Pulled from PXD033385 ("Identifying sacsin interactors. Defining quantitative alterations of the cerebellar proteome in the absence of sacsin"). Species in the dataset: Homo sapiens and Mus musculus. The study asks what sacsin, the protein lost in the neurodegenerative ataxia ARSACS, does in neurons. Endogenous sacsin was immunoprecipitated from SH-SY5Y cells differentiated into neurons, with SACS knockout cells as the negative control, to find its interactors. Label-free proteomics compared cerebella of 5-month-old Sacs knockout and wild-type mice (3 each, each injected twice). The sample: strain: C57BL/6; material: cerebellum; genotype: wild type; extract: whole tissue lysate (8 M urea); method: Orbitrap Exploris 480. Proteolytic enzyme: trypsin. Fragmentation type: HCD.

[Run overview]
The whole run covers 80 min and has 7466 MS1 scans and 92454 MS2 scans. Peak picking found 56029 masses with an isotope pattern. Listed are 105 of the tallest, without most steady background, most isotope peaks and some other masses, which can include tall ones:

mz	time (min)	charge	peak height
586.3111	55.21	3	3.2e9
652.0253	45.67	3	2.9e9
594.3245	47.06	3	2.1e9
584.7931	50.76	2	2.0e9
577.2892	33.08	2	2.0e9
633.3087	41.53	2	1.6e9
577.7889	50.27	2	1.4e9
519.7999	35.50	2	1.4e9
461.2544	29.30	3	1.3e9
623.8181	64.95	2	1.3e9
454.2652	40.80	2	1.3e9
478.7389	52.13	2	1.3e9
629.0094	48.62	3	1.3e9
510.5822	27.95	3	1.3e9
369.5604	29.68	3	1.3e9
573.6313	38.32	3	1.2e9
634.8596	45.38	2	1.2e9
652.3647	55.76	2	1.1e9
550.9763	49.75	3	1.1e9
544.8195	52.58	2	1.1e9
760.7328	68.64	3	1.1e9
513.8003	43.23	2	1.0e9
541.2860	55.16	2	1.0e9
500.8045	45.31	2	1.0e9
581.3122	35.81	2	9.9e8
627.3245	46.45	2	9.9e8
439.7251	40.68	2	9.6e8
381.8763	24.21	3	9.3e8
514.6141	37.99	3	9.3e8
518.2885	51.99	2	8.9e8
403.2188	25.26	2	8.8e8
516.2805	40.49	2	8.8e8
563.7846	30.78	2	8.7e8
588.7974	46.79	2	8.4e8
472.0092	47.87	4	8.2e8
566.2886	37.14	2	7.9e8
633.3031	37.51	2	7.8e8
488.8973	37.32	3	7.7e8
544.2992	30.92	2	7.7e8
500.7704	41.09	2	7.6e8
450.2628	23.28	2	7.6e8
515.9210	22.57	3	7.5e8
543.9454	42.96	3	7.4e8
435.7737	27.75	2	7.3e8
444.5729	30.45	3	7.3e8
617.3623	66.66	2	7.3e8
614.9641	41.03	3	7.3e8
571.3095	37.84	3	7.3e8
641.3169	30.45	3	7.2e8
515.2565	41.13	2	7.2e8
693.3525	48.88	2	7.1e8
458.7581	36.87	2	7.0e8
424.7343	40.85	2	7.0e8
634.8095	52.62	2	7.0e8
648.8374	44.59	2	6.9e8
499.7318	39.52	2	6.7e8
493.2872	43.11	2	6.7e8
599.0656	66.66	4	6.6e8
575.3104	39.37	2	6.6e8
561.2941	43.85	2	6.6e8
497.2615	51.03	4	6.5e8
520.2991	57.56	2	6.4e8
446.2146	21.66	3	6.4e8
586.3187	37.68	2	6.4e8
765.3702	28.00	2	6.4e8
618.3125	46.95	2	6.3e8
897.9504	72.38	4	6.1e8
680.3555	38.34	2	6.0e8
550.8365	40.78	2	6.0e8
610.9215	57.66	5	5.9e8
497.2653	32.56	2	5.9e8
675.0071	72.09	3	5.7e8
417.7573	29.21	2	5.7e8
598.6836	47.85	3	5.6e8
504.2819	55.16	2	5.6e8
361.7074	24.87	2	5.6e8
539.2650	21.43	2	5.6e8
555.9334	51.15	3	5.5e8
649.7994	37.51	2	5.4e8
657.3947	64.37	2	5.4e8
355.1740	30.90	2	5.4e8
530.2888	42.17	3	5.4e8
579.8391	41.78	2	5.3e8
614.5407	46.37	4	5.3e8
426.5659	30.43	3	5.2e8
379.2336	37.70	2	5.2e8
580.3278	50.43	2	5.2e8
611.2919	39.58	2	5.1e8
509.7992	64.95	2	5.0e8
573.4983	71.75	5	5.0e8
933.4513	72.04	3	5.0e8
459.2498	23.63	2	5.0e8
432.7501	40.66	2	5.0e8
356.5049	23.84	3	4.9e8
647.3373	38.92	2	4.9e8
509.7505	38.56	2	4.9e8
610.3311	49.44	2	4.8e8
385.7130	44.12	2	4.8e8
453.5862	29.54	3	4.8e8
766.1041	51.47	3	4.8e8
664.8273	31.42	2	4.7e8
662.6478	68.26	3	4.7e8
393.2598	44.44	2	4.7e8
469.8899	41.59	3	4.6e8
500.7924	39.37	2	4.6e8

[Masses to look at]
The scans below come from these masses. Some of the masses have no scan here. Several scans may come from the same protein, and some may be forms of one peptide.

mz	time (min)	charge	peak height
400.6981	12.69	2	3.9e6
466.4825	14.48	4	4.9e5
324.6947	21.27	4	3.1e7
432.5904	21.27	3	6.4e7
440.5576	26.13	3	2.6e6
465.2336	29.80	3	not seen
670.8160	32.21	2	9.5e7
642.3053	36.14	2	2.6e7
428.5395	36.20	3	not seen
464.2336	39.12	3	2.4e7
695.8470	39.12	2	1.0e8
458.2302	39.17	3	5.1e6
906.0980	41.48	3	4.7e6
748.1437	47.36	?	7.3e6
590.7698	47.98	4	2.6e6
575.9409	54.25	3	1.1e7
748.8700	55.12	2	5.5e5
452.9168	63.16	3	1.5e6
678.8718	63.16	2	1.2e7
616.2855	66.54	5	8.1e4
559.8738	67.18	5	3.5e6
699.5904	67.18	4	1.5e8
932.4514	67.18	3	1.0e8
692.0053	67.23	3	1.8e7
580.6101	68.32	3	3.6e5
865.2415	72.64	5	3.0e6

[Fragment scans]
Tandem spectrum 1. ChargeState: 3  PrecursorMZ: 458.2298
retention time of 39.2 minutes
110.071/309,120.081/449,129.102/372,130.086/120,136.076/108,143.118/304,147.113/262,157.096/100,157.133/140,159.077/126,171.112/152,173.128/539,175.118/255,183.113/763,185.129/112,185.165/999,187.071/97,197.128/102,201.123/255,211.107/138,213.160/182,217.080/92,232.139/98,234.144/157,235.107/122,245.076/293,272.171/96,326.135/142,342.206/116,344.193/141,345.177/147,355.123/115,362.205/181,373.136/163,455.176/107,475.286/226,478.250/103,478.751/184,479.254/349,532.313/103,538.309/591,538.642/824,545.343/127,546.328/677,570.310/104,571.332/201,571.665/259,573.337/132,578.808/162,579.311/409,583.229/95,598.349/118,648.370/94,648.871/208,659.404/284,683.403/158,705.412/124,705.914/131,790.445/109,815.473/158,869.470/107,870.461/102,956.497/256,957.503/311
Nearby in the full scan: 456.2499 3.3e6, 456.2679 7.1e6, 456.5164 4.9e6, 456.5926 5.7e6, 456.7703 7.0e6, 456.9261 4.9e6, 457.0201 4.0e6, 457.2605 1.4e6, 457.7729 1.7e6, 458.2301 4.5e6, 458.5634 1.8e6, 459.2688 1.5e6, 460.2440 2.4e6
Interpreted peaks: 147.113 -> y1+, 234.144 -> y2+, 362.205 -> y3+, 475.286 -> y4+, 546.328 -> y5+, 659.404 -> y6+, 790.445 -> y7+, 211.107 -> b2+, 326.135 -> b3+, 455.176 -> b4+, 583.229 -> b5+, 129.102 -> y1-H2O+, 130.086 -> y1-NH3+, 344.193 -> y3-H2O+, 345.177 -> y3-NH3+, 183.113 -> a2+, 355.123 -> internal DEQ-H2O, 373.136 -> internal DEQ
Sequences that fit:
1. [-18.0106]-EVDEQMLAIQSK (confidence 0.70)
2. none of these (confidence 0.30)
Protein: Tubulin beta-3 chain (Tubb3, Q9ERD7) (or a close relative), if the peptide is right

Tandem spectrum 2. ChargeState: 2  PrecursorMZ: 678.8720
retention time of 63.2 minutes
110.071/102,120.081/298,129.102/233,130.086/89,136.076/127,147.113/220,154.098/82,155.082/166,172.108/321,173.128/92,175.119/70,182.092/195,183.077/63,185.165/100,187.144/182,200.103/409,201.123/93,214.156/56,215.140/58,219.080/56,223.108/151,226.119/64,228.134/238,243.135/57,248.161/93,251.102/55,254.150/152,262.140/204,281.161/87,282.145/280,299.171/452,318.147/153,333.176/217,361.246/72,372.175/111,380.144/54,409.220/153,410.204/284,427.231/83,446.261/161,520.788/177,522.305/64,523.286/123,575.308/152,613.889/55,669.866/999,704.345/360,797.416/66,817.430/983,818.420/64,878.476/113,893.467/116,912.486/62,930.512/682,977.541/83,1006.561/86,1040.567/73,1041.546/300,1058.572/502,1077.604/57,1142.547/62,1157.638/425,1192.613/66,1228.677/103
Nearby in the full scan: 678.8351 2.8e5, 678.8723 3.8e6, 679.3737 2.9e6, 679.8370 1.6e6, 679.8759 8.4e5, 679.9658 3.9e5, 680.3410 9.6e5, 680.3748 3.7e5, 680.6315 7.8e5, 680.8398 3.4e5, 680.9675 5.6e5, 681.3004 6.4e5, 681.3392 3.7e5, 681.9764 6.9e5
Interpreted peaks: 147.113 -> y1+, 262.140 -> y2+, 333.176 -> y3+, 446.261 -> y4+, 575.308 -> y5+, 704.345 -> y6+, 817.430 -> y7+, 409.220 -> y7++, 930.512 -> y8+, 1058.572 -> y9+, 1157.638 -> y10+, 1228.677 -> y11+, 200.103 -> b2+, 299.171 -> b3+, 427.231 -> b4+, 129.102 -> y1-H2O+, 130.086 -> y1-NH3+, 1040.567 -> y9-H2O+, 1041.546 -> y9-NH3+, 520.788 -> y9-H2O++, 182.092 -> b2-H2O+, 183.077 -> b2-NH3+, 281.161 -> b3-H2O+, 282.145 -> b3-NH3+, 410.204 -> b4-NH3+, 522.305 -> b5-H2O+, 523.286 -> b5-NH3+, 893.467 -> b8-H2O+, 1006.561 -> b9-H2O+, 1192.613 -> b11-H2O+, 172.108 -> a2+, 669.866 -> precursor-H2O++, 215.140 -> internal LE-CO, 228.134 -> internal VQ, 243.135 -> internal LE, 372.175 -> internal LEE
Sequences that fit:
1. QAVQILEELADK (confidence 0.99)
Protein: Endophilin-A2 (Sh3gl1, Q62419)

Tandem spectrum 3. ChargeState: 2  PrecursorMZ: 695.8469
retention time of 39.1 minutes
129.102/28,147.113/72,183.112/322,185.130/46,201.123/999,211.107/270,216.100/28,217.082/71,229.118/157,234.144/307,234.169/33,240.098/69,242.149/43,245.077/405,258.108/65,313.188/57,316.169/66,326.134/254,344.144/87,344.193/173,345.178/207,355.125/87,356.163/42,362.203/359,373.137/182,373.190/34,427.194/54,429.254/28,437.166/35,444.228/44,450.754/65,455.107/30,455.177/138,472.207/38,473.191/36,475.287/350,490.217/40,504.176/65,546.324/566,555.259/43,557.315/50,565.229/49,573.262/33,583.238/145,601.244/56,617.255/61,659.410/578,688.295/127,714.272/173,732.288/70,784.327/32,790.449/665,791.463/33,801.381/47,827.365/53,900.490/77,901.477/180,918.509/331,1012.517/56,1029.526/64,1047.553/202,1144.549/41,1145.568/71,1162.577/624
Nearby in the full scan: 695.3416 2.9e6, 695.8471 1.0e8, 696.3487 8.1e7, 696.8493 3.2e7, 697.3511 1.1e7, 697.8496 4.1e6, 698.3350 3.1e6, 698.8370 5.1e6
Interpreted peaks: 147.113 -> y1+, 234.144 -> y2+, 362.203 -> y3+, 475.287 -> y4+, 546.324 -> y5+, 659.410 -> y6+, 790.449 -> y7+, 918.509 -> y8+, 1047.553 -> y9+, 1162.577 -> y10+, 229.118 -> b2+, 344.144 -> b3+, 473.191 -> b4+, 601.244 -> b5+, 732.288 -> b6+, 129.102 -> y1-H2O+, 344.193 -> y3-H2O+, 345.178 -> y3-NH3+, 900.490 -> y8-H2O+, 901.477 -> y8-NH3+, 450.754 -> y8-H2O++, 1029.526 -> y9-H2O+, 211.107 -> b2-H2O+, 326.134 -> b3-H2O+, 455.177 -> b4-H2O+, 583.238 -> b5-H2O+, 714.272 -> b6-H2O+, 827.365 -> b7-H2O+, 201.123 -> a2+, 185.130 -> internal LA, 217.082 -> internal DE-CO, 240.098 -> internal EQ-H2O, 242.149 -> internal IQ, 245.077 -> internal DE, 258.108 -> internal EQ, 313.188 -> internal AIQ, 316.169 -> internal MLA, 355.125 -> internal DEQ-H2O, 373.137 -> internal DEQ, 373.190 -> internal QML, 429.254 -> internal MLAI, 444.228 -> internal QMLA, 472.207 -> internal VDEQ, 504.176 -> internal DEQM
Sequences that fit:
1. EVDEQMLAIQSK (confidence 0.99)
Protein: Tubulin beta-3 chain (Tubb3, Q9ERD7) (or a close relative)

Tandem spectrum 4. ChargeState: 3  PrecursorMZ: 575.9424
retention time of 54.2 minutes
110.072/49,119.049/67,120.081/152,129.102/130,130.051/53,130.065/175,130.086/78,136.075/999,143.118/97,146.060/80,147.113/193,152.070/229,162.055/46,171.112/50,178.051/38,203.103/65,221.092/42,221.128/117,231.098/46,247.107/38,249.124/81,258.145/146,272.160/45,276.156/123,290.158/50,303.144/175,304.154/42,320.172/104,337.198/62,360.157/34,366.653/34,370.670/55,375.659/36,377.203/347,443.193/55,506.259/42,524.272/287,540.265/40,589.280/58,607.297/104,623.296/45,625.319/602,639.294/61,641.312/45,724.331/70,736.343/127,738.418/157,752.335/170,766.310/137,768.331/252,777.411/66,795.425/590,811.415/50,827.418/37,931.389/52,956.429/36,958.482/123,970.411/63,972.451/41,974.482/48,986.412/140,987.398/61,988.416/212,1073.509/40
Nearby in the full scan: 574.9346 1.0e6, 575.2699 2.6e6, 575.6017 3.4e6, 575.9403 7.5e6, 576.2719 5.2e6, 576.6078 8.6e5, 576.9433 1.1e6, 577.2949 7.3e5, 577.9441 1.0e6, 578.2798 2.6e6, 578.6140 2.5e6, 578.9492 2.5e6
Interpreted peaks: 147.113 -> y1+, 276.156 -> y2+, 377.203 -> y3+, 524.272 -> y4+, 625.319 -> y5+, 795.425 -> y7+, 958.482 -> y8+, 320.172 -> b2+, 639.294 -> b4+, 768.331 -> b5+, 931.389 -> b6+, 988.416 -> b7+, 129.102 -> y1-H2O+, 130.086 -> y1-NH3+, 258.145 -> y2-H2O+, 506.259 -> y4-H2O+, 777.411 -> y7-H2O+, 303.144 -> b2-NH3+, 970.411 -> b7-H2O+, 143.118 -> internal GL-CO, 171.112 -> internal GL, 203.103 -> internal TE-CO, 221.092 -> internal YG, 221.128 -> internal TF-CO, 231.098 -> internal TE, 249.124 -> internal TF, 272.160 -> internal GLT, 120.081 -> imm(F), 136.075 -> imm(Y)
Sequences that fit:
1. YRW[+31.9898]TEYGLTFTEK (confidence 0.70)
2. none of these (confidence 0.30)
Protein: Non-selective voltage-gated ion channel VDAC1 (Vdac1, Q60932), if the peptide is right

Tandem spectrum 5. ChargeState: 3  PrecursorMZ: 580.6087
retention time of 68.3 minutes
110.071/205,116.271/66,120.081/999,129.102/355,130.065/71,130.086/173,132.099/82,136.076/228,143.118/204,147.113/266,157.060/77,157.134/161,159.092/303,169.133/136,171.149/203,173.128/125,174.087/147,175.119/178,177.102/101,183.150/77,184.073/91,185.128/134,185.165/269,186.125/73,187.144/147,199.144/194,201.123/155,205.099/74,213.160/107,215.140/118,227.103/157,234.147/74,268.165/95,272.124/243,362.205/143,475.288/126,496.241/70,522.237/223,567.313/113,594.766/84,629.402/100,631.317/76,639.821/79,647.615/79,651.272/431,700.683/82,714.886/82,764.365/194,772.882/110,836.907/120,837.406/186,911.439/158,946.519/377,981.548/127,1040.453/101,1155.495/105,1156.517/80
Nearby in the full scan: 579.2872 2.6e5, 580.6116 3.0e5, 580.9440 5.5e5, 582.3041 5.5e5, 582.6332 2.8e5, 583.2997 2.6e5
Interpreted peaks: 147.113 -> y1+, 522.237 -> y4+, 651.272 -> y5+, 764.365 -> y6+, 911.439 -> y7+, 1040.453 -> y8+, 1155.495 -> y9+, 272.124 -> b3+, 129.102 -> y1-H2O+, 130.086 -> y1-NH3+, 567.313 -> b6-H2O+, 120.081 -> imm(F)
Sequences that fit:
1. DGVVTIDEFIESC[+57.0215]QK (confidence 0.98)
Protein: Kv channel-interacting protein 4 (Kcnip4, Q6PHZ8)

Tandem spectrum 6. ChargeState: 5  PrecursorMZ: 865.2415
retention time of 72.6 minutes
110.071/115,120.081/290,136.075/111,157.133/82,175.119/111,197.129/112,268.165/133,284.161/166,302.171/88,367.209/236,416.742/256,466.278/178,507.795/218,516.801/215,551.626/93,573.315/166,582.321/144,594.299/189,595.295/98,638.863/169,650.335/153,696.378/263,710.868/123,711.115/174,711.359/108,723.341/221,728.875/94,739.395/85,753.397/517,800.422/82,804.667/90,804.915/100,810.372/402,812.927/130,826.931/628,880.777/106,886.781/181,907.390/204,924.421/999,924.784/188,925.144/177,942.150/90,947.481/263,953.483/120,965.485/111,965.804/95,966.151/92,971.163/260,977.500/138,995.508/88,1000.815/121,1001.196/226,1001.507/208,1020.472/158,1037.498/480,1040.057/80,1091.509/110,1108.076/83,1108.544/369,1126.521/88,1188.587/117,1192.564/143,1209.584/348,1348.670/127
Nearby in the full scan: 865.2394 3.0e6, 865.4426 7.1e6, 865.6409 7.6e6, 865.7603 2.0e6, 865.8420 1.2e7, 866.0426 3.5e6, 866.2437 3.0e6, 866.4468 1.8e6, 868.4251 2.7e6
Interpreted peaks: 175.119 -> y1+, 594.299 -> y5+, 723.341 -> y6+, 810.372 -> y7+, 924.421 -> y8+, 1037.498 -> y9+, 1108.544 -> y10+, 1209.584 -> y11+, 367.209 -> b7++, 416.742 -> b8++, 466.278 -> b9++, 516.801 -> b10++, 582.321 -> b11++, 638.863 -> b12++, 696.378 -> b13++, 753.397 -> b14++, 826.931 -> b15++, 551.626 -> b15+++, 1108.076 -> b20++, 886.781 -> b24+++, 953.483 -> b26+++, 907.390 -> y8-NH3+, 1020.472 -> y9-NH3+, 1091.509 -> y10-NH3+, 1192.564 -> y11-NH3+, 507.795 -> b10-H2O++, 573.315 -> b11-H2O++, 110.071 -> imm(H), 120.081 -> imm(F)
Sequences that fit:
1. RAALPSHVVTMLDNFPTNLHPMSQLSAAITALNSESNFAR (confidence 0.99)
Protein: Citrate synthase, mitochondrial (Cs, Q9CZU6)

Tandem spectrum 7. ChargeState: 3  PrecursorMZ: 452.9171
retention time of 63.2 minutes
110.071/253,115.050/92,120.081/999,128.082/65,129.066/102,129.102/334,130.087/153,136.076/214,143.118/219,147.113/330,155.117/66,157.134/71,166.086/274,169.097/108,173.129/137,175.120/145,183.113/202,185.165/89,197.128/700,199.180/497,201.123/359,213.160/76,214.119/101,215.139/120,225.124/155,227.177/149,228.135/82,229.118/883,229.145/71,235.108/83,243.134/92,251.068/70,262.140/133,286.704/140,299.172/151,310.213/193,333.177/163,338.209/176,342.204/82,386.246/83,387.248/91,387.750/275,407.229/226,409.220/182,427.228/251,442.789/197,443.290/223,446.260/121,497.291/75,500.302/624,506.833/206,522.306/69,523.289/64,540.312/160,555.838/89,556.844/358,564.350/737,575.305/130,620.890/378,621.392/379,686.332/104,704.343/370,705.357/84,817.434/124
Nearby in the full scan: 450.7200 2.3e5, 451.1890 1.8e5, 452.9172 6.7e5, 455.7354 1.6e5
Same neutral mass as scan 2, in a different charge state and at about the same time. The peaks in common include scan 2's y1+, y2+, y3+, y4+, y5+, y6+, y7+ and y7++.
Interpreted peaks: 147.113 -> y1+, 262.140 -> y2+, 333.177 -> y3+, 446.260 -> y4+, 575.305 -> y5+, 704.343 -> y6+, 817.434 -> y7+, 409.220 -> y7++, 299.172 -> b3+, 427.228 -> b4+, 540.312 -> b5+, 129.102 -> y1-H2O+, 130.087 -> y1-NH3+, 686.332 -> y6-H2O+, 522.306 -> b5-H2O+, 523.289 -> b5-NH3+
Sequences that fit:
1. QAVQILEELADK (confidence 0.99)
Protein: Endophilin-A2 (Sh3gl1, Q62419)

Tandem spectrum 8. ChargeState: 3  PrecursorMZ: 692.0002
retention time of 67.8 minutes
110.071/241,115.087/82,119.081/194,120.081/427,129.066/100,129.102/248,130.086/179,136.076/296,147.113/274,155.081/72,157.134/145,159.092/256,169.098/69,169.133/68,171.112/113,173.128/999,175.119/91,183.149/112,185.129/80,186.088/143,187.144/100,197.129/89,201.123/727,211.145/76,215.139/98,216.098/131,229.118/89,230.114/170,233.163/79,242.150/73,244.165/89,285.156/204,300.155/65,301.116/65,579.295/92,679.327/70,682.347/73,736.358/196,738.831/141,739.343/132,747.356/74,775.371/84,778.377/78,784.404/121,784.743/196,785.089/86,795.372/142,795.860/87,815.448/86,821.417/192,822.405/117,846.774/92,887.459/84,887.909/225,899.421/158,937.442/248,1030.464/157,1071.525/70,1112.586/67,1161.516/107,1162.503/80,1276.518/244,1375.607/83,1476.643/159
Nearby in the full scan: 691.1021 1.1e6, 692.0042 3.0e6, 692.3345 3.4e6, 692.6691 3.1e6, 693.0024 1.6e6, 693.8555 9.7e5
Interpreted peaks: 147.113 -> y1+, 736.358 -> y7+, 899.421 -> y8+, 1030.464 -> y9+, 1161.516 -> y10+, 1276.518 -> y11+, 1375.607 -> y12+, 1476.643 -> y13+, 738.831 -> y13++, 795.372 -> y14++, 887.909 -> y16++, 937.442 -> y17++, 201.123 -> b2+, 129.102 -> y1-H2O+, 130.086 -> y1-NH3+, 173.128 -> a2+, 186.088 -> internal GQ, 187.144 -> internal IT-CO, 197.129 -> internal IT-H2O, 215.139 -> internal IT, 242.150 -> internal QI, 285.156 -> internal VGQ, 136.076 -> imm(Y)
Sequences that fit:
1. TVVGQITVDMMYGGMRGMK (confidence 0.99)
Protein: Citrate synthase, mitochondrial (Cs, Q9CZU6)

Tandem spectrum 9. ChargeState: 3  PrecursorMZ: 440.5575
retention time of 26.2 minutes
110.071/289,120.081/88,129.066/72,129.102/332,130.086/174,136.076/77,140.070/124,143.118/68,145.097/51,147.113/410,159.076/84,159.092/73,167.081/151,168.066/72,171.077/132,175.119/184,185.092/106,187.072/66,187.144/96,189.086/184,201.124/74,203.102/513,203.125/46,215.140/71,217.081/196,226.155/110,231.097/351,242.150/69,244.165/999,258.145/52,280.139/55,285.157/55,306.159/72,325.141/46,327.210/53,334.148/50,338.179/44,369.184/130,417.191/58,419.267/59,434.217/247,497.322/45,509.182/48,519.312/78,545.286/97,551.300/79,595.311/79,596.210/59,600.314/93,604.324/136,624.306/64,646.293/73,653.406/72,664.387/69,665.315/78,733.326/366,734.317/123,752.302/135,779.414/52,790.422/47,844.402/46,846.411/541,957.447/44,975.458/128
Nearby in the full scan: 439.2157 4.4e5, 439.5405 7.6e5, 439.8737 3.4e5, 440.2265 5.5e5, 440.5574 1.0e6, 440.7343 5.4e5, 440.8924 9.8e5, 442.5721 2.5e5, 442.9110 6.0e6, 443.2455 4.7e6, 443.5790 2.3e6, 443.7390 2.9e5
Interpreted peaks: -
Sequences that fit: not identified

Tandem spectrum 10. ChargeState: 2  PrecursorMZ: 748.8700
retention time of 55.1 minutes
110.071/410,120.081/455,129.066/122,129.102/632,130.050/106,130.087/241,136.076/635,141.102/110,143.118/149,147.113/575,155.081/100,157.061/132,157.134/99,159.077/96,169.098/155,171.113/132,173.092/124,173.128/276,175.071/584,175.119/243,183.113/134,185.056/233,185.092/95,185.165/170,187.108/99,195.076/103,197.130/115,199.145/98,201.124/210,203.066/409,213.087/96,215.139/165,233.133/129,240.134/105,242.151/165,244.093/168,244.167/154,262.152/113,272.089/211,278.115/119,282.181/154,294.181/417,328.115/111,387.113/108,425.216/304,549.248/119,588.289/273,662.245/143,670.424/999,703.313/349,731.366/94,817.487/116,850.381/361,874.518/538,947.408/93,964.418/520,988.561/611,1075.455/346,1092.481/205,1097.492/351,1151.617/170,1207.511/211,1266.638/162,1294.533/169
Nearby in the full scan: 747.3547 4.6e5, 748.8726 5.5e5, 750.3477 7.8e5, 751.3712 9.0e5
Interpreted peaks: 175.119 -> y1+, 262.152 -> y2+, 670.424 -> y6+, 817.487 -> y7+, 874.518 -> y8+, 988.561 -> y9+, 1151.617 -> y10+, 1266.638 -> y11+, 213.087 -> b2-H2O+, 328.115 -> b3-H2O+, 662.245 -> b6-H2O+, 120.081 -> imm(F), 136.076 -> imm(Y)
Sequences that fit:
1. ETDYNGFPVLVSR (confidence 0.99)
Protein: H(+)/Cl(-) exchange transporter 4 (Clcn4, Q61418)

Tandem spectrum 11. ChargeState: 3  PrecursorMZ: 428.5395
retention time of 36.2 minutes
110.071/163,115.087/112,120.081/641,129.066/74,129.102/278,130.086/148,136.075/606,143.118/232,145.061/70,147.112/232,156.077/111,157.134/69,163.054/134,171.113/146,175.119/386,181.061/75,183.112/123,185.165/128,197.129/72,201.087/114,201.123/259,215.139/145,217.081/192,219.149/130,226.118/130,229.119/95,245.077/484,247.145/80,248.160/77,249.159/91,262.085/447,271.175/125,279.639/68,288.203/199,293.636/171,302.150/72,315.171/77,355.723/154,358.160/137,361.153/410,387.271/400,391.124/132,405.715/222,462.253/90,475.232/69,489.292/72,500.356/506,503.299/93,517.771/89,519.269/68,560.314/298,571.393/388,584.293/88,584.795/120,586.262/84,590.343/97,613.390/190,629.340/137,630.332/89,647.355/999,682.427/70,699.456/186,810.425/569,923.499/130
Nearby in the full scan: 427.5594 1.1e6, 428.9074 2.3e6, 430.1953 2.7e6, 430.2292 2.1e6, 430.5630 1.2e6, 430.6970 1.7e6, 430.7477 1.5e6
Interpreted peaks: 175.119 -> y1+, 288.203 -> y2+, 503.299 -> y4+, 560.314 -> y5+, 262.085 -> b3+, 391.124 -> b4+, 271.175 -> y2-NH3+, 629.340 -> y6-H2O+, 315.171 -> y6-H2O++, 163.054 -> a2+, 120.081 -> imm(F)
Sequences that fit:
1. SCAEFVSGSQLR (confidence 0.99)
Protein: ATP synthase peripheral stalk subunit d, mitochondrial (Atp5pd, Q9DCX2)

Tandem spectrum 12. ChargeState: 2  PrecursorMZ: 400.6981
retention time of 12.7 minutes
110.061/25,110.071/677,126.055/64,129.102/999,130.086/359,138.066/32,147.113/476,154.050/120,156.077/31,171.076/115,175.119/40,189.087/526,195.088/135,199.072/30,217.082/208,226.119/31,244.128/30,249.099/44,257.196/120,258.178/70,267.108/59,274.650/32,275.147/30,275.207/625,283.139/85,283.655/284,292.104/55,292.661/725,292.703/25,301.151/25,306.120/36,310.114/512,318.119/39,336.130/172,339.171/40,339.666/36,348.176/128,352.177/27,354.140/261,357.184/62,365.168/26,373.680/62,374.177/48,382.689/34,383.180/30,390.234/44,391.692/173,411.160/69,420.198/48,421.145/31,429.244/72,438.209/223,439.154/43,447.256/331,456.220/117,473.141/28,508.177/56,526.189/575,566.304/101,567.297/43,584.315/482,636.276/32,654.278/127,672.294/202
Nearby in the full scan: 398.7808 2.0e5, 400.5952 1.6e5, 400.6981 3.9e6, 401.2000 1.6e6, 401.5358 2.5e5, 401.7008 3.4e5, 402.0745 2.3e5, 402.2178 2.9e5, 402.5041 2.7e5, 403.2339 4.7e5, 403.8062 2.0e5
Interpreted peaks: 147.113 -> y1+, 275.207 -> y2+, 390.234 -> y3+, 447.256 -> y4+, 584.315 -> y5+, 292.661 -> y5++, 217.082 -> b2+, 354.140 -> b3+, 411.160 -> b4+, 526.189 -> b5+, 654.278 -> b6+, 129.102 -> y1-H2O+, 130.086 -> y1-NH3+, 257.196 -> y2-H2O+, 258.178 -> y2-NH3+, 429.244 -> y4-H2O+, 566.304 -> y5-H2O+, 283.655 -> y5-H2O++, 199.072 -> b2-H2O+, 336.130 -> b3-H2O+, 508.177 -> b5-H2O+, 636.276 -> b6-H2O+, 189.087 -> a2+, 391.692 -> precursor-H2O++, 195.088 -> internal HG, 244.128 -> internal DK, 301.151 -> internal GDK, 310.114 -> internal HGD, 438.209 -> internal HGDK, 110.071 -> imm(H)
Sequences that fit:
1. DTHGDKK (confidence 0.20)
2. DTHGKDK (confidence 0.05)
3. none of these (confidence 0.75)

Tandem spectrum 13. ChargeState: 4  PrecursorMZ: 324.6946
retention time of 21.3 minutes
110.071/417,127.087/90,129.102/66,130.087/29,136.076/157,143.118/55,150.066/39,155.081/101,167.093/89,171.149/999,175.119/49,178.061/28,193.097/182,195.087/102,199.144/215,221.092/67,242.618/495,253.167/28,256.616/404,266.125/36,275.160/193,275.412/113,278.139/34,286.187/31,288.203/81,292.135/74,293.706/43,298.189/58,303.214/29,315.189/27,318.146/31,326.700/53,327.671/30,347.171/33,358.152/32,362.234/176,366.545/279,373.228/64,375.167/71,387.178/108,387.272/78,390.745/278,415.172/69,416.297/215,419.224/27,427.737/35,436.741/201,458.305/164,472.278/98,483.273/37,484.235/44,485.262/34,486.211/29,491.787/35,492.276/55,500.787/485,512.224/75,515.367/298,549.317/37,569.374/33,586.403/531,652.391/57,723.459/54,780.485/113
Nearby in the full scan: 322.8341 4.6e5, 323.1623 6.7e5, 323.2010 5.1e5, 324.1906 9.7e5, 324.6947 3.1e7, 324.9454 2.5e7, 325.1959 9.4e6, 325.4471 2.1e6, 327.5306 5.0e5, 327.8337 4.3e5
Interpreted peaks: 303.214 -> y2+, 416.297 -> y3+, 515.367 -> y4+, 586.403 -> y5+, 293.706 -> y5++, 723.459 -> y6+, 362.234 -> y6++, 780.485 -> y7+, 390.745 -> y7++, 472.278 -> y8++, 315.189 -> y8+++, 500.787 -> y9++, 549.317 -> y10++, 366.545 -> y10+++, 275.160 -> y10++++, 199.144 -> b2+, 129.102 -> y1-H2O+, 130.087 -> y1-NH3+, 286.187 -> y2-NH3+, 569.374 -> y5-NH3+, 492.276 -> y9-NH3++, 171.149 -> a2+, 127.087 -> internal PG-CO, 155.081 -> internal PG, 167.093 -> internal GH-CO, 193.097 -> internal GY-CO, 195.087 -> internal GH, 221.092 -> internal GY, 266.125 -> internal GHA, 318.146 -> internal PGY, 358.152 -> internal YGH, 375.167 -> internal PGYG, 415.172 -> internal GYGH, 512.224 -> internal PGYGH, 110.071 -> imm(H), 136.076 -> imm(Y), 275.412 -> y10++++ isotope
Sequences that fit:
1. VVPGYGHAVLRK (confidence 0.99)
Protein: Citrate synthase, mitochondrial (Cs, Q9CZU6)

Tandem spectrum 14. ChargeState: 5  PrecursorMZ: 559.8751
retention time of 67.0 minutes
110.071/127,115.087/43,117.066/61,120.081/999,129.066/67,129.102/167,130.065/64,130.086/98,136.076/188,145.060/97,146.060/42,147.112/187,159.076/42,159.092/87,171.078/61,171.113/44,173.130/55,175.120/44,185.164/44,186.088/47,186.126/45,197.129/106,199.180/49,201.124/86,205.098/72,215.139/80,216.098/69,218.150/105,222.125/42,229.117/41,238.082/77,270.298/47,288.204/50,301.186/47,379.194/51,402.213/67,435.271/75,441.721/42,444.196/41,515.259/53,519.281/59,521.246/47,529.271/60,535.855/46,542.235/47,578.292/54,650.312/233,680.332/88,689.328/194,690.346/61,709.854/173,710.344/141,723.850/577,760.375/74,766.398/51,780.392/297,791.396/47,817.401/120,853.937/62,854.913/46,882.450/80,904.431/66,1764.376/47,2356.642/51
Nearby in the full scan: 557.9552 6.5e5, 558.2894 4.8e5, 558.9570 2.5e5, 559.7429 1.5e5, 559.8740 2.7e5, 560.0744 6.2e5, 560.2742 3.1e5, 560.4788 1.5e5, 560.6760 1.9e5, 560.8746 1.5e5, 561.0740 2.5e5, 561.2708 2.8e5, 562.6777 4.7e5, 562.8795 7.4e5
Interpreted peaks: 147.112 -> y1+, 218.150 -> y2+, 689.328 -> y6+, 760.375 -> y7+, 904.431 -> y9+, 145.060 -> b2+, 216.098 -> b3+, 817.401 -> b8+, 650.312 -> b12++, 723.850 -> b13++, 780.392 -> b14++, 853.937 -> b15++, 882.450 -> b16++, 129.102 -> y1-H2O+, 130.086 -> y1-NH3+, 201.124 -> y2-NH3+, 444.196 -> y9-NH3++, 117.066 -> a2+, 129.066 -> internal GA, 186.088 -> internal GQ, 205.098 -> internal FG, 110.071 -> imm(H), 120.081 -> imm(F), 159.092 -> imm(W)
Sequences that fit:
1. SGAFGHLFRPDNFIFGQSGAGNNWAK (confidence 0.99)
Protein: Tubulin beta-3 chain (Tubb3, Q9ERD7)

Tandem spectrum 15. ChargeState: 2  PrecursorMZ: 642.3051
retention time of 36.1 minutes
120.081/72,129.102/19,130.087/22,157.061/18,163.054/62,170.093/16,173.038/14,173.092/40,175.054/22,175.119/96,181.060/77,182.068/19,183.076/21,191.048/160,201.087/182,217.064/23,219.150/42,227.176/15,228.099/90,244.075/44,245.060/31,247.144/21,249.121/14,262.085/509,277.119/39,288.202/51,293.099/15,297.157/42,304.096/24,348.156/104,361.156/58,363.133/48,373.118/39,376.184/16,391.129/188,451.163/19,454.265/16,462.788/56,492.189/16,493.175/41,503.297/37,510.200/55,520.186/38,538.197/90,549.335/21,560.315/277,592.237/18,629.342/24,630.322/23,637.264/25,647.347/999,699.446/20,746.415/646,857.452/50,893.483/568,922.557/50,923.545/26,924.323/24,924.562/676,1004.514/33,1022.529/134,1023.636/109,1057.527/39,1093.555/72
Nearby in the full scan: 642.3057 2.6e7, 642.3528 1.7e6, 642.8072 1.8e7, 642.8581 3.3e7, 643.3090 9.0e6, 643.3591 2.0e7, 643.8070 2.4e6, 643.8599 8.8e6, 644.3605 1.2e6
Same neutral mass as scan 11, at another charge and at about the same time. Recurring here: scan 11's b3+, b4+, y1+, y2+, y4+ and y5+.
Interpreted peaks: 175.119 -> y1+, 288.202 -> y2+, 503.297 -> y4+, 560.315 -> y5+, 647.347 -> y6+, 746.415 -> y7+, 893.483 -> y8+, 1022.529 -> y9+, 1093.555 -> y10+, 191.048 -> b2+, 262.085 -> b3+, 391.129 -> b4+, 538.197 -> b5+, 637.264 -> b6+, 629.342 -> y6-H2O+, 630.322 -> y6-NH3+, 1004.514 -> y9-H2O+, 173.038 -> b2-H2O+, 244.075 -> b3-H2O+, 373.118 -> b4-H2O+, 520.186 -> b5-H2O+, 163.054 -> a2+, 363.133 -> a4+, 510.200 -> a5+, 173.092 -> internal AE-CO, 175.054 -> internal CA, 183.076 -> internal AE-H2O, 201.087 -> internal AE, 219.150 -> internal FV-CO, 247.144 -> internal FV, 249.121 -> internal EF-CO, 277.119 -> internal EF, 304.096 -> internal CAE, 348.156 -> internal AEF, 376.184 -> internal EFV, 451.163 -> internal CAEF, 120.081 -> imm(F)
Sequences that fit:
1. SCAEFVSGSQLR (confidence 0.99)
Protein: ATP synthase peripheral stalk subunit d, mitochondrial (Atp5pd, Q9DCX2)

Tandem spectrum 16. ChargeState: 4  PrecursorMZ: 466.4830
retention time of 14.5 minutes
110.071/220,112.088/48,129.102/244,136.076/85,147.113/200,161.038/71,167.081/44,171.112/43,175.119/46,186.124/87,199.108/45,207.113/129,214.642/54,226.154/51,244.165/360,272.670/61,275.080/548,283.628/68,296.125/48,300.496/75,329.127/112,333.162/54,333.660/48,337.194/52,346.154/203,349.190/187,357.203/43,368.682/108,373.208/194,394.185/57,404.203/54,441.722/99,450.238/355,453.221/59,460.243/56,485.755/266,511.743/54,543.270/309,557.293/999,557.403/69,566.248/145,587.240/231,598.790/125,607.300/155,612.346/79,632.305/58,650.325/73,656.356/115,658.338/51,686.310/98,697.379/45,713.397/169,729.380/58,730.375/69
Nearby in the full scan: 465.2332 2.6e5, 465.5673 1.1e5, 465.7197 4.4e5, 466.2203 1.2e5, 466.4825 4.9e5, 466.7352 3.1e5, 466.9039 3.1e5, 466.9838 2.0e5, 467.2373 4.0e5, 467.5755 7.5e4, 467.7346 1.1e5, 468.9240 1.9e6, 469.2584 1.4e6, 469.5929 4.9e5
Interpreted peaks: 175.119 -> y1+, 272.670 -> y4++, 337.194 -> y5++, 450.238 -> y7++, 300.496 -> y7+++, 485.755 -> y8++, 543.270 -> y9++, 607.300 -> y10++, 650.325 -> b5+, 441.722 -> y7-NH3++, 598.790 -> y10-NH3++, 112.088 -> imm(R-NH3), 136.076 -> imm(Y)
Sequences that fit:
1. YRQTTQDAPEEVRNR (confidence 0.99)
Protein: Spliceosome-associated protein CWC15 homolog (Cwc15, Q9JHS9)

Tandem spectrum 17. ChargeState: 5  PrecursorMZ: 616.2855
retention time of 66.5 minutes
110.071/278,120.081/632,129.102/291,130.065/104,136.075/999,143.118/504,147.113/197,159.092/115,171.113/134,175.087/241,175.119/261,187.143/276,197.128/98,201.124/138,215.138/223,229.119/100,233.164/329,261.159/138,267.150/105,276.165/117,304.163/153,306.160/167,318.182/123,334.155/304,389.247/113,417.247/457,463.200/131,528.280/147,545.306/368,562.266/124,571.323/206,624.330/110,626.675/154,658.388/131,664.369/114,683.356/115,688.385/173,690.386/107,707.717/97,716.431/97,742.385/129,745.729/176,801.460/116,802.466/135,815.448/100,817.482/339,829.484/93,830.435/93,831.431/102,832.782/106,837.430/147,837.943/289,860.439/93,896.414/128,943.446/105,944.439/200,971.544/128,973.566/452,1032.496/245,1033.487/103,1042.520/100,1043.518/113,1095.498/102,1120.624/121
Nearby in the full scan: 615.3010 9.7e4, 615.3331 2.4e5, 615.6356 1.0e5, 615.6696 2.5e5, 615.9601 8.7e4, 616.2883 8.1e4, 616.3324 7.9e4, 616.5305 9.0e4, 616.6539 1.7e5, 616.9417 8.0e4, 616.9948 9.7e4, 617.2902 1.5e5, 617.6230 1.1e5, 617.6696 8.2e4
Interpreted peaks: 175.119 -> y1+, 304.163 -> y2+, 417.247 -> y3+, 545.306 -> y4+, 658.388 -> y5+, 860.439 -> y7+, 1032.496 -> y9+, 334.155 -> b2+, 463.200 -> b3+, 562.266 -> b4+, 528.280 -> y4-NH3+, 306.160 -> a2+, 110.071 -> imm(H), 120.081 -> imm(F), 136.075 -> imm(Y), 159.092 -> imm(W)
Sequences that fit:
1. FWEVISDEHGIDPSGNYVGDSDLQLER (confidence 0.90)
Protein: Tubulin beta-3 chain (Tubb3, Q9ERD7)

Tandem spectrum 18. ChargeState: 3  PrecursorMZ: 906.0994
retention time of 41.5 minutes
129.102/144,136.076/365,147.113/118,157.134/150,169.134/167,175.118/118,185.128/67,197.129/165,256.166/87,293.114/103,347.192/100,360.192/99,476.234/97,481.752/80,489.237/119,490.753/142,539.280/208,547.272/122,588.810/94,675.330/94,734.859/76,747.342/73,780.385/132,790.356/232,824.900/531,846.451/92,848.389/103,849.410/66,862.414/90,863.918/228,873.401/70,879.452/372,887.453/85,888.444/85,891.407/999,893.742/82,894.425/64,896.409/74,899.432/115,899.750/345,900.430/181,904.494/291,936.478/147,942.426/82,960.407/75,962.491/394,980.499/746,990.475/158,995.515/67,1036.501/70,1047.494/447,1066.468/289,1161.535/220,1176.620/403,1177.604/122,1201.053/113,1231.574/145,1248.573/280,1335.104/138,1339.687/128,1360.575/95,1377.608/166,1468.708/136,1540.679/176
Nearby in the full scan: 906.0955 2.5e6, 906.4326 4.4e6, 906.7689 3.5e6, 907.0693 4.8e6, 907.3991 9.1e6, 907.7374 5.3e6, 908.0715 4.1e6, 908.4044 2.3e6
Interpreted peaks: 147.113 -> y1+, 347.192 -> y3+, 476.234 -> y4+, 547.272 -> y5+, 675.330 -> y6+, 790.356 -> y7+, 891.407 -> y8+, 990.475 -> y9+, 1047.494 -> y10+, 1161.535 -> y11+, 1248.573 -> y12+, 1377.608 -> y13+, 1540.679 -> y14+, 185.128 -> b2+, 256.166 -> b3+, 780.385 -> b7+, 879.452 -> b8+, 980.499 -> b9+, 490.753 -> b9++, 539.280 -> b10++, 1176.620 -> b11+, 588.810 -> b11++, 1339.687 -> b12+, 734.859 -> b13++, 863.918 -> b16++, 129.102 -> y1-H2O+, 873.401 -> y8-H2O+, 1360.575 -> y13-NH3+, 962.491 -> b9-H2O+, 481.752 -> b9-H2O++, 157.134 -> a2+, 900.430 -> precursor-NH3+++, 169.134 -> internal PV-CO, 197.129 -> internal PV, 293.114 -> internal YE, 360.192 -> internal PVY, 489.237 -> internal PVYE, 136.076 -> imm(Y)
Sequences that fit:
1. AIALC[+57.0215]HNVTPVYESNGVTDQAEAEK (confidence 0.99)
Protein: Probable phospholipid-transporting ATPase IIA (Atp9a, O70228)

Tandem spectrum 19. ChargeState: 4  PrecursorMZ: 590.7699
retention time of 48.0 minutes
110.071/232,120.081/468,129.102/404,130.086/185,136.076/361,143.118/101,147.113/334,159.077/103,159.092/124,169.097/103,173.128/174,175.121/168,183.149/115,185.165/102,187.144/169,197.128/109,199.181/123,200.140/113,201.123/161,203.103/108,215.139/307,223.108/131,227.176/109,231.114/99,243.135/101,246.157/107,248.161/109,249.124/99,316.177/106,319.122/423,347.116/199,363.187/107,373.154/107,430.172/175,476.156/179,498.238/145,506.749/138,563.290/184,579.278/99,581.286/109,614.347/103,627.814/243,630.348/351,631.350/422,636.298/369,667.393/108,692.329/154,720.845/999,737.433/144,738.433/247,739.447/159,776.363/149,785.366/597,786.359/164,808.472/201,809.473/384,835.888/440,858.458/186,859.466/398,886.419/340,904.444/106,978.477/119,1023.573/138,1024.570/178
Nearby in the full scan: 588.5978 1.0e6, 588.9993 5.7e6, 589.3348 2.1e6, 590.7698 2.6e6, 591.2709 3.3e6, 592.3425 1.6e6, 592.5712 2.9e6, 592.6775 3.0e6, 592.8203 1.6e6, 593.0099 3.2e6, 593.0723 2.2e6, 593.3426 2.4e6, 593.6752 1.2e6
Interpreted peaks: 175.121 -> y1+, 246.157 -> y2+, 785.366 -> y7+, 506.749 -> y9++, 563.290 -> y10++, 627.814 -> y11++, 692.329 -> y12++, 720.845 -> y13++, 835.888 -> y15++, 886.419 -> y16++, 347.116 -> b2+, 476.156 -> b3+, 581.286 -> y5-H2O+, 498.238 -> y9-NH3++, 776.363 -> y14-H2O++, 319.122 -> a2+, 110.071 -> imm(H), 159.092 -> imm(W)
Sequences that fit:
1. C[+57.0215]WELTTEGEEIAREGSHEAR (confidence 0.99)
Protein: Phenylalanine--tRNA ligase alpha subunit (Farsa, Q8C0C7)

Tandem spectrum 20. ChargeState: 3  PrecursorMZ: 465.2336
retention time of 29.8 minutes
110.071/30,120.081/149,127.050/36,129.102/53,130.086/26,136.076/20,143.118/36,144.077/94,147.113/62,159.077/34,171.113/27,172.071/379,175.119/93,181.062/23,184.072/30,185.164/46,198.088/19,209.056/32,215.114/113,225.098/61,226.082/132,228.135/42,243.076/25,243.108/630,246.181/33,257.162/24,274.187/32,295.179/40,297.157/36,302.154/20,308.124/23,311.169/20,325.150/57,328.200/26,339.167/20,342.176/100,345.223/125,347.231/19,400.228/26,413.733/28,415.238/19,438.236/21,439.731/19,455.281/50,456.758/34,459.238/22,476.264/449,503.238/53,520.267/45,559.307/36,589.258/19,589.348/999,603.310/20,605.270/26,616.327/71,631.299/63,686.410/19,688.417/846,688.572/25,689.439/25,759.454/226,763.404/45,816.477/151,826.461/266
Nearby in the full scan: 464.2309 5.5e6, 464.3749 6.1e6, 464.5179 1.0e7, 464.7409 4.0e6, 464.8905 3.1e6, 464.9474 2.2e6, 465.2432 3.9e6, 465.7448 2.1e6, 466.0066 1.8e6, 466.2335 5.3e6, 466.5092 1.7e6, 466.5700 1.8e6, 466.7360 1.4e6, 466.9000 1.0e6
Interpreted peaks: 147.113 -> y1+, 347.231 -> y3+, 476.264 -> y4+, 589.348 -> y5+, 295.179 -> y5++, 688.417 -> y6+, 159.077 -> b2+, 129.102 -> y1-H2O+, 130.086 -> y1-NH3+, 459.238 -> precursor-H2O+++
Sequences that fit:
1. SATM[+15.9949]PSDVLEVTK (confidence 0.98)
Protein: Eukaryotic initiation factor 4A-I (Eif4a1, P60843)
Further peaks fit a co-eluting peptide: NGAVIMAVR, 2+, precursor 465.76. Ions: 172.071 -> b2+, 175.119 -> y1+, 243.108 -> b3+, 274.187 -> y2+, 342.176 -> b4+, 345.223 -> y3+, 759.454 -> y7+

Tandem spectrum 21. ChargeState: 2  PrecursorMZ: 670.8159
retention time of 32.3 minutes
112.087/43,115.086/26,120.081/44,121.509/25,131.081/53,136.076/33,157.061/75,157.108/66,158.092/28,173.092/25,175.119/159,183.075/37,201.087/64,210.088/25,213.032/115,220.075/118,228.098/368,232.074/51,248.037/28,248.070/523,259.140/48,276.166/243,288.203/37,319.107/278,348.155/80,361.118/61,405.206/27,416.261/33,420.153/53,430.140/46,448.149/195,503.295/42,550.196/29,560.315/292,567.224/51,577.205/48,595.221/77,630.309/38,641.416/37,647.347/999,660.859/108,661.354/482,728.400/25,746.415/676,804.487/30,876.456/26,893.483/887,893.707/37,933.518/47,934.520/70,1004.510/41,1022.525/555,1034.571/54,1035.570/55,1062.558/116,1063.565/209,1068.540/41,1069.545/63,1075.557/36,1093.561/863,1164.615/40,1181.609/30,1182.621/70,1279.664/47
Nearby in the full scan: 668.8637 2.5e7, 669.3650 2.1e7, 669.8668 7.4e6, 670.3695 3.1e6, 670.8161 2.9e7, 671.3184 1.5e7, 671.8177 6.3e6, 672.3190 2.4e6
Compared with scan 11, the neutral mass is about 57.02 Da heavier. The peaks in common include scan 11's y1+, y2+, y4+ and y5+. Moved by the same mass: scan 11's b3+ to 319.107, b4+ to 448.149.
Interpreted peaks: 175.119 -> y1+, 288.203 -> y2+, 416.261 -> y3+, 503.295 -> y4+, 560.315 -> y5+, 647.347 -> y6+, 746.415 -> y7+, 893.483 -> y8+, 1022.525 -> y9+, 1093.561 -> y10+, 248.070 -> b2+, 319.107 -> b3+, 448.149 -> b4+, 595.221 -> b5+, 157.108 -> y1-H2O+, 158.092 -> y1-NH3+, 728.400 -> y7-H2O+, 876.456 -> y8-NH3+, 1004.510 -> y9-H2O+, 1075.557 -> y10-H2O+, 430.140 -> b4-H2O+, 577.205 -> b5-H2O+, 220.075 -> a2+, 420.153 -> a4+, 567.224 -> a5+, 173.092 -> internal AE-CO, 183.075 -> internal AE-H2O, 201.087 -> internal AE, 232.074 -> internal C[+57.0215]A, 348.155 -> internal AEF, 361.118 -> internal C[+57.0215]AE, 112.087 -> imm(R-NH3), 120.081 -> imm(F)
Sequences that fit:
1. SC[+57.0215]AEFVSGSQLR (confidence 0.99)
Protein: ATP synthase peripheral stalk subunit d, mitochondrial (Atp5pd, Q9DCX2)

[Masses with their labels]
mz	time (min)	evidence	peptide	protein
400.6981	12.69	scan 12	DTHGDKK (only a guess)	-
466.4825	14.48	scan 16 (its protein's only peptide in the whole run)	YRQTTQDAPEEVRNR	Cwc15 (rests on one peptide)
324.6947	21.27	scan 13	VVPGYGHAVLRK	Cs
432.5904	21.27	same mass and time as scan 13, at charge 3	VVPGYGHAVLRK	Cs
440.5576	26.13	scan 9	unassigned	-
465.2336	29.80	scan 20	SATM[+15.9949]PSDVLEVTK	Eif4a1
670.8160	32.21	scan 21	SC[+57.0215]AEFVSGSQLR	Atp5pd
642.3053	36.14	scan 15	SCAEFVSGSQLR	Atp5pd
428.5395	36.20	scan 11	SCAEFVSGSQLR	Atp5pd
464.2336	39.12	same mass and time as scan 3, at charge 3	EVDEQMLAIQSK	Tubb3 (or a close relative)
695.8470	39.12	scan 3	EVDEQMLAIQSK	Tubb3 (or a close relative)
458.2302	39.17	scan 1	[-18.0106]-EVDEQMLAIQSK (uncertain)	Tubb3 (or a close relative), if the peptide is right
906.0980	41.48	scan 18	AIALC[+57.0215]HNVTPVYESNGVTDQAEAEK	Atp9a
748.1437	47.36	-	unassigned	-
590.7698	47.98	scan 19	C[+57.0215]WELTTEGEEIAREGSHEAR	Farsa
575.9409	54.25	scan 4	YRW[+31.9898]TEYGLTFTEK (uncertain)	Vdac1, if the peptide is right
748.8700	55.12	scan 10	ETDYNGFPVLVSR	Clcn4
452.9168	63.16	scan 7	QAVQILEELADK	Sh3gl1
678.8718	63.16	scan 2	QAVQILEELADK	Sh3gl1
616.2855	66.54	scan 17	FWEVISDEHGIDPSGNYVGDSDLQLER	Tubb3
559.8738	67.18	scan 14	SGAFGHLFRPDNFIFGQSGAGNNWAK	Tubb3
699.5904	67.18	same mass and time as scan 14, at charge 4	SGAFGHLFRPDNFIFGQSGAGNNWAK	Tubb3
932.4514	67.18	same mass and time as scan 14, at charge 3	SGAFGHLFRPDNFIFGQSGAGNNWAK	Tubb3
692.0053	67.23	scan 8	TVVGQITVDMMYGGMRGMK	Cs
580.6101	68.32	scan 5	DGVVTIDEFIESC[+57.0215]QK	Kcnip4
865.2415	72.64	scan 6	RAALPSHVVTMLDNFPTNLHPMSQLSAAITALNSESNFAR	Cs

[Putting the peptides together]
- Scans 3, 14 and 17: 3 peptides of Tubulin beta-3 chain (Tubb3, Q9ERD7). These scans cover residues 20-46, 78-103 and 325-336 of its 450 residues. 1 of the peptides could also come from a close relative. Scan 1 may belong here too.
- Scans 6, 8 and 13: 3 peptides of Citrate synthase, mitochondrial (Cs, Q9CZU6). These scans cover residues 58-76, 144-183 and 341-352 of its 464 residues.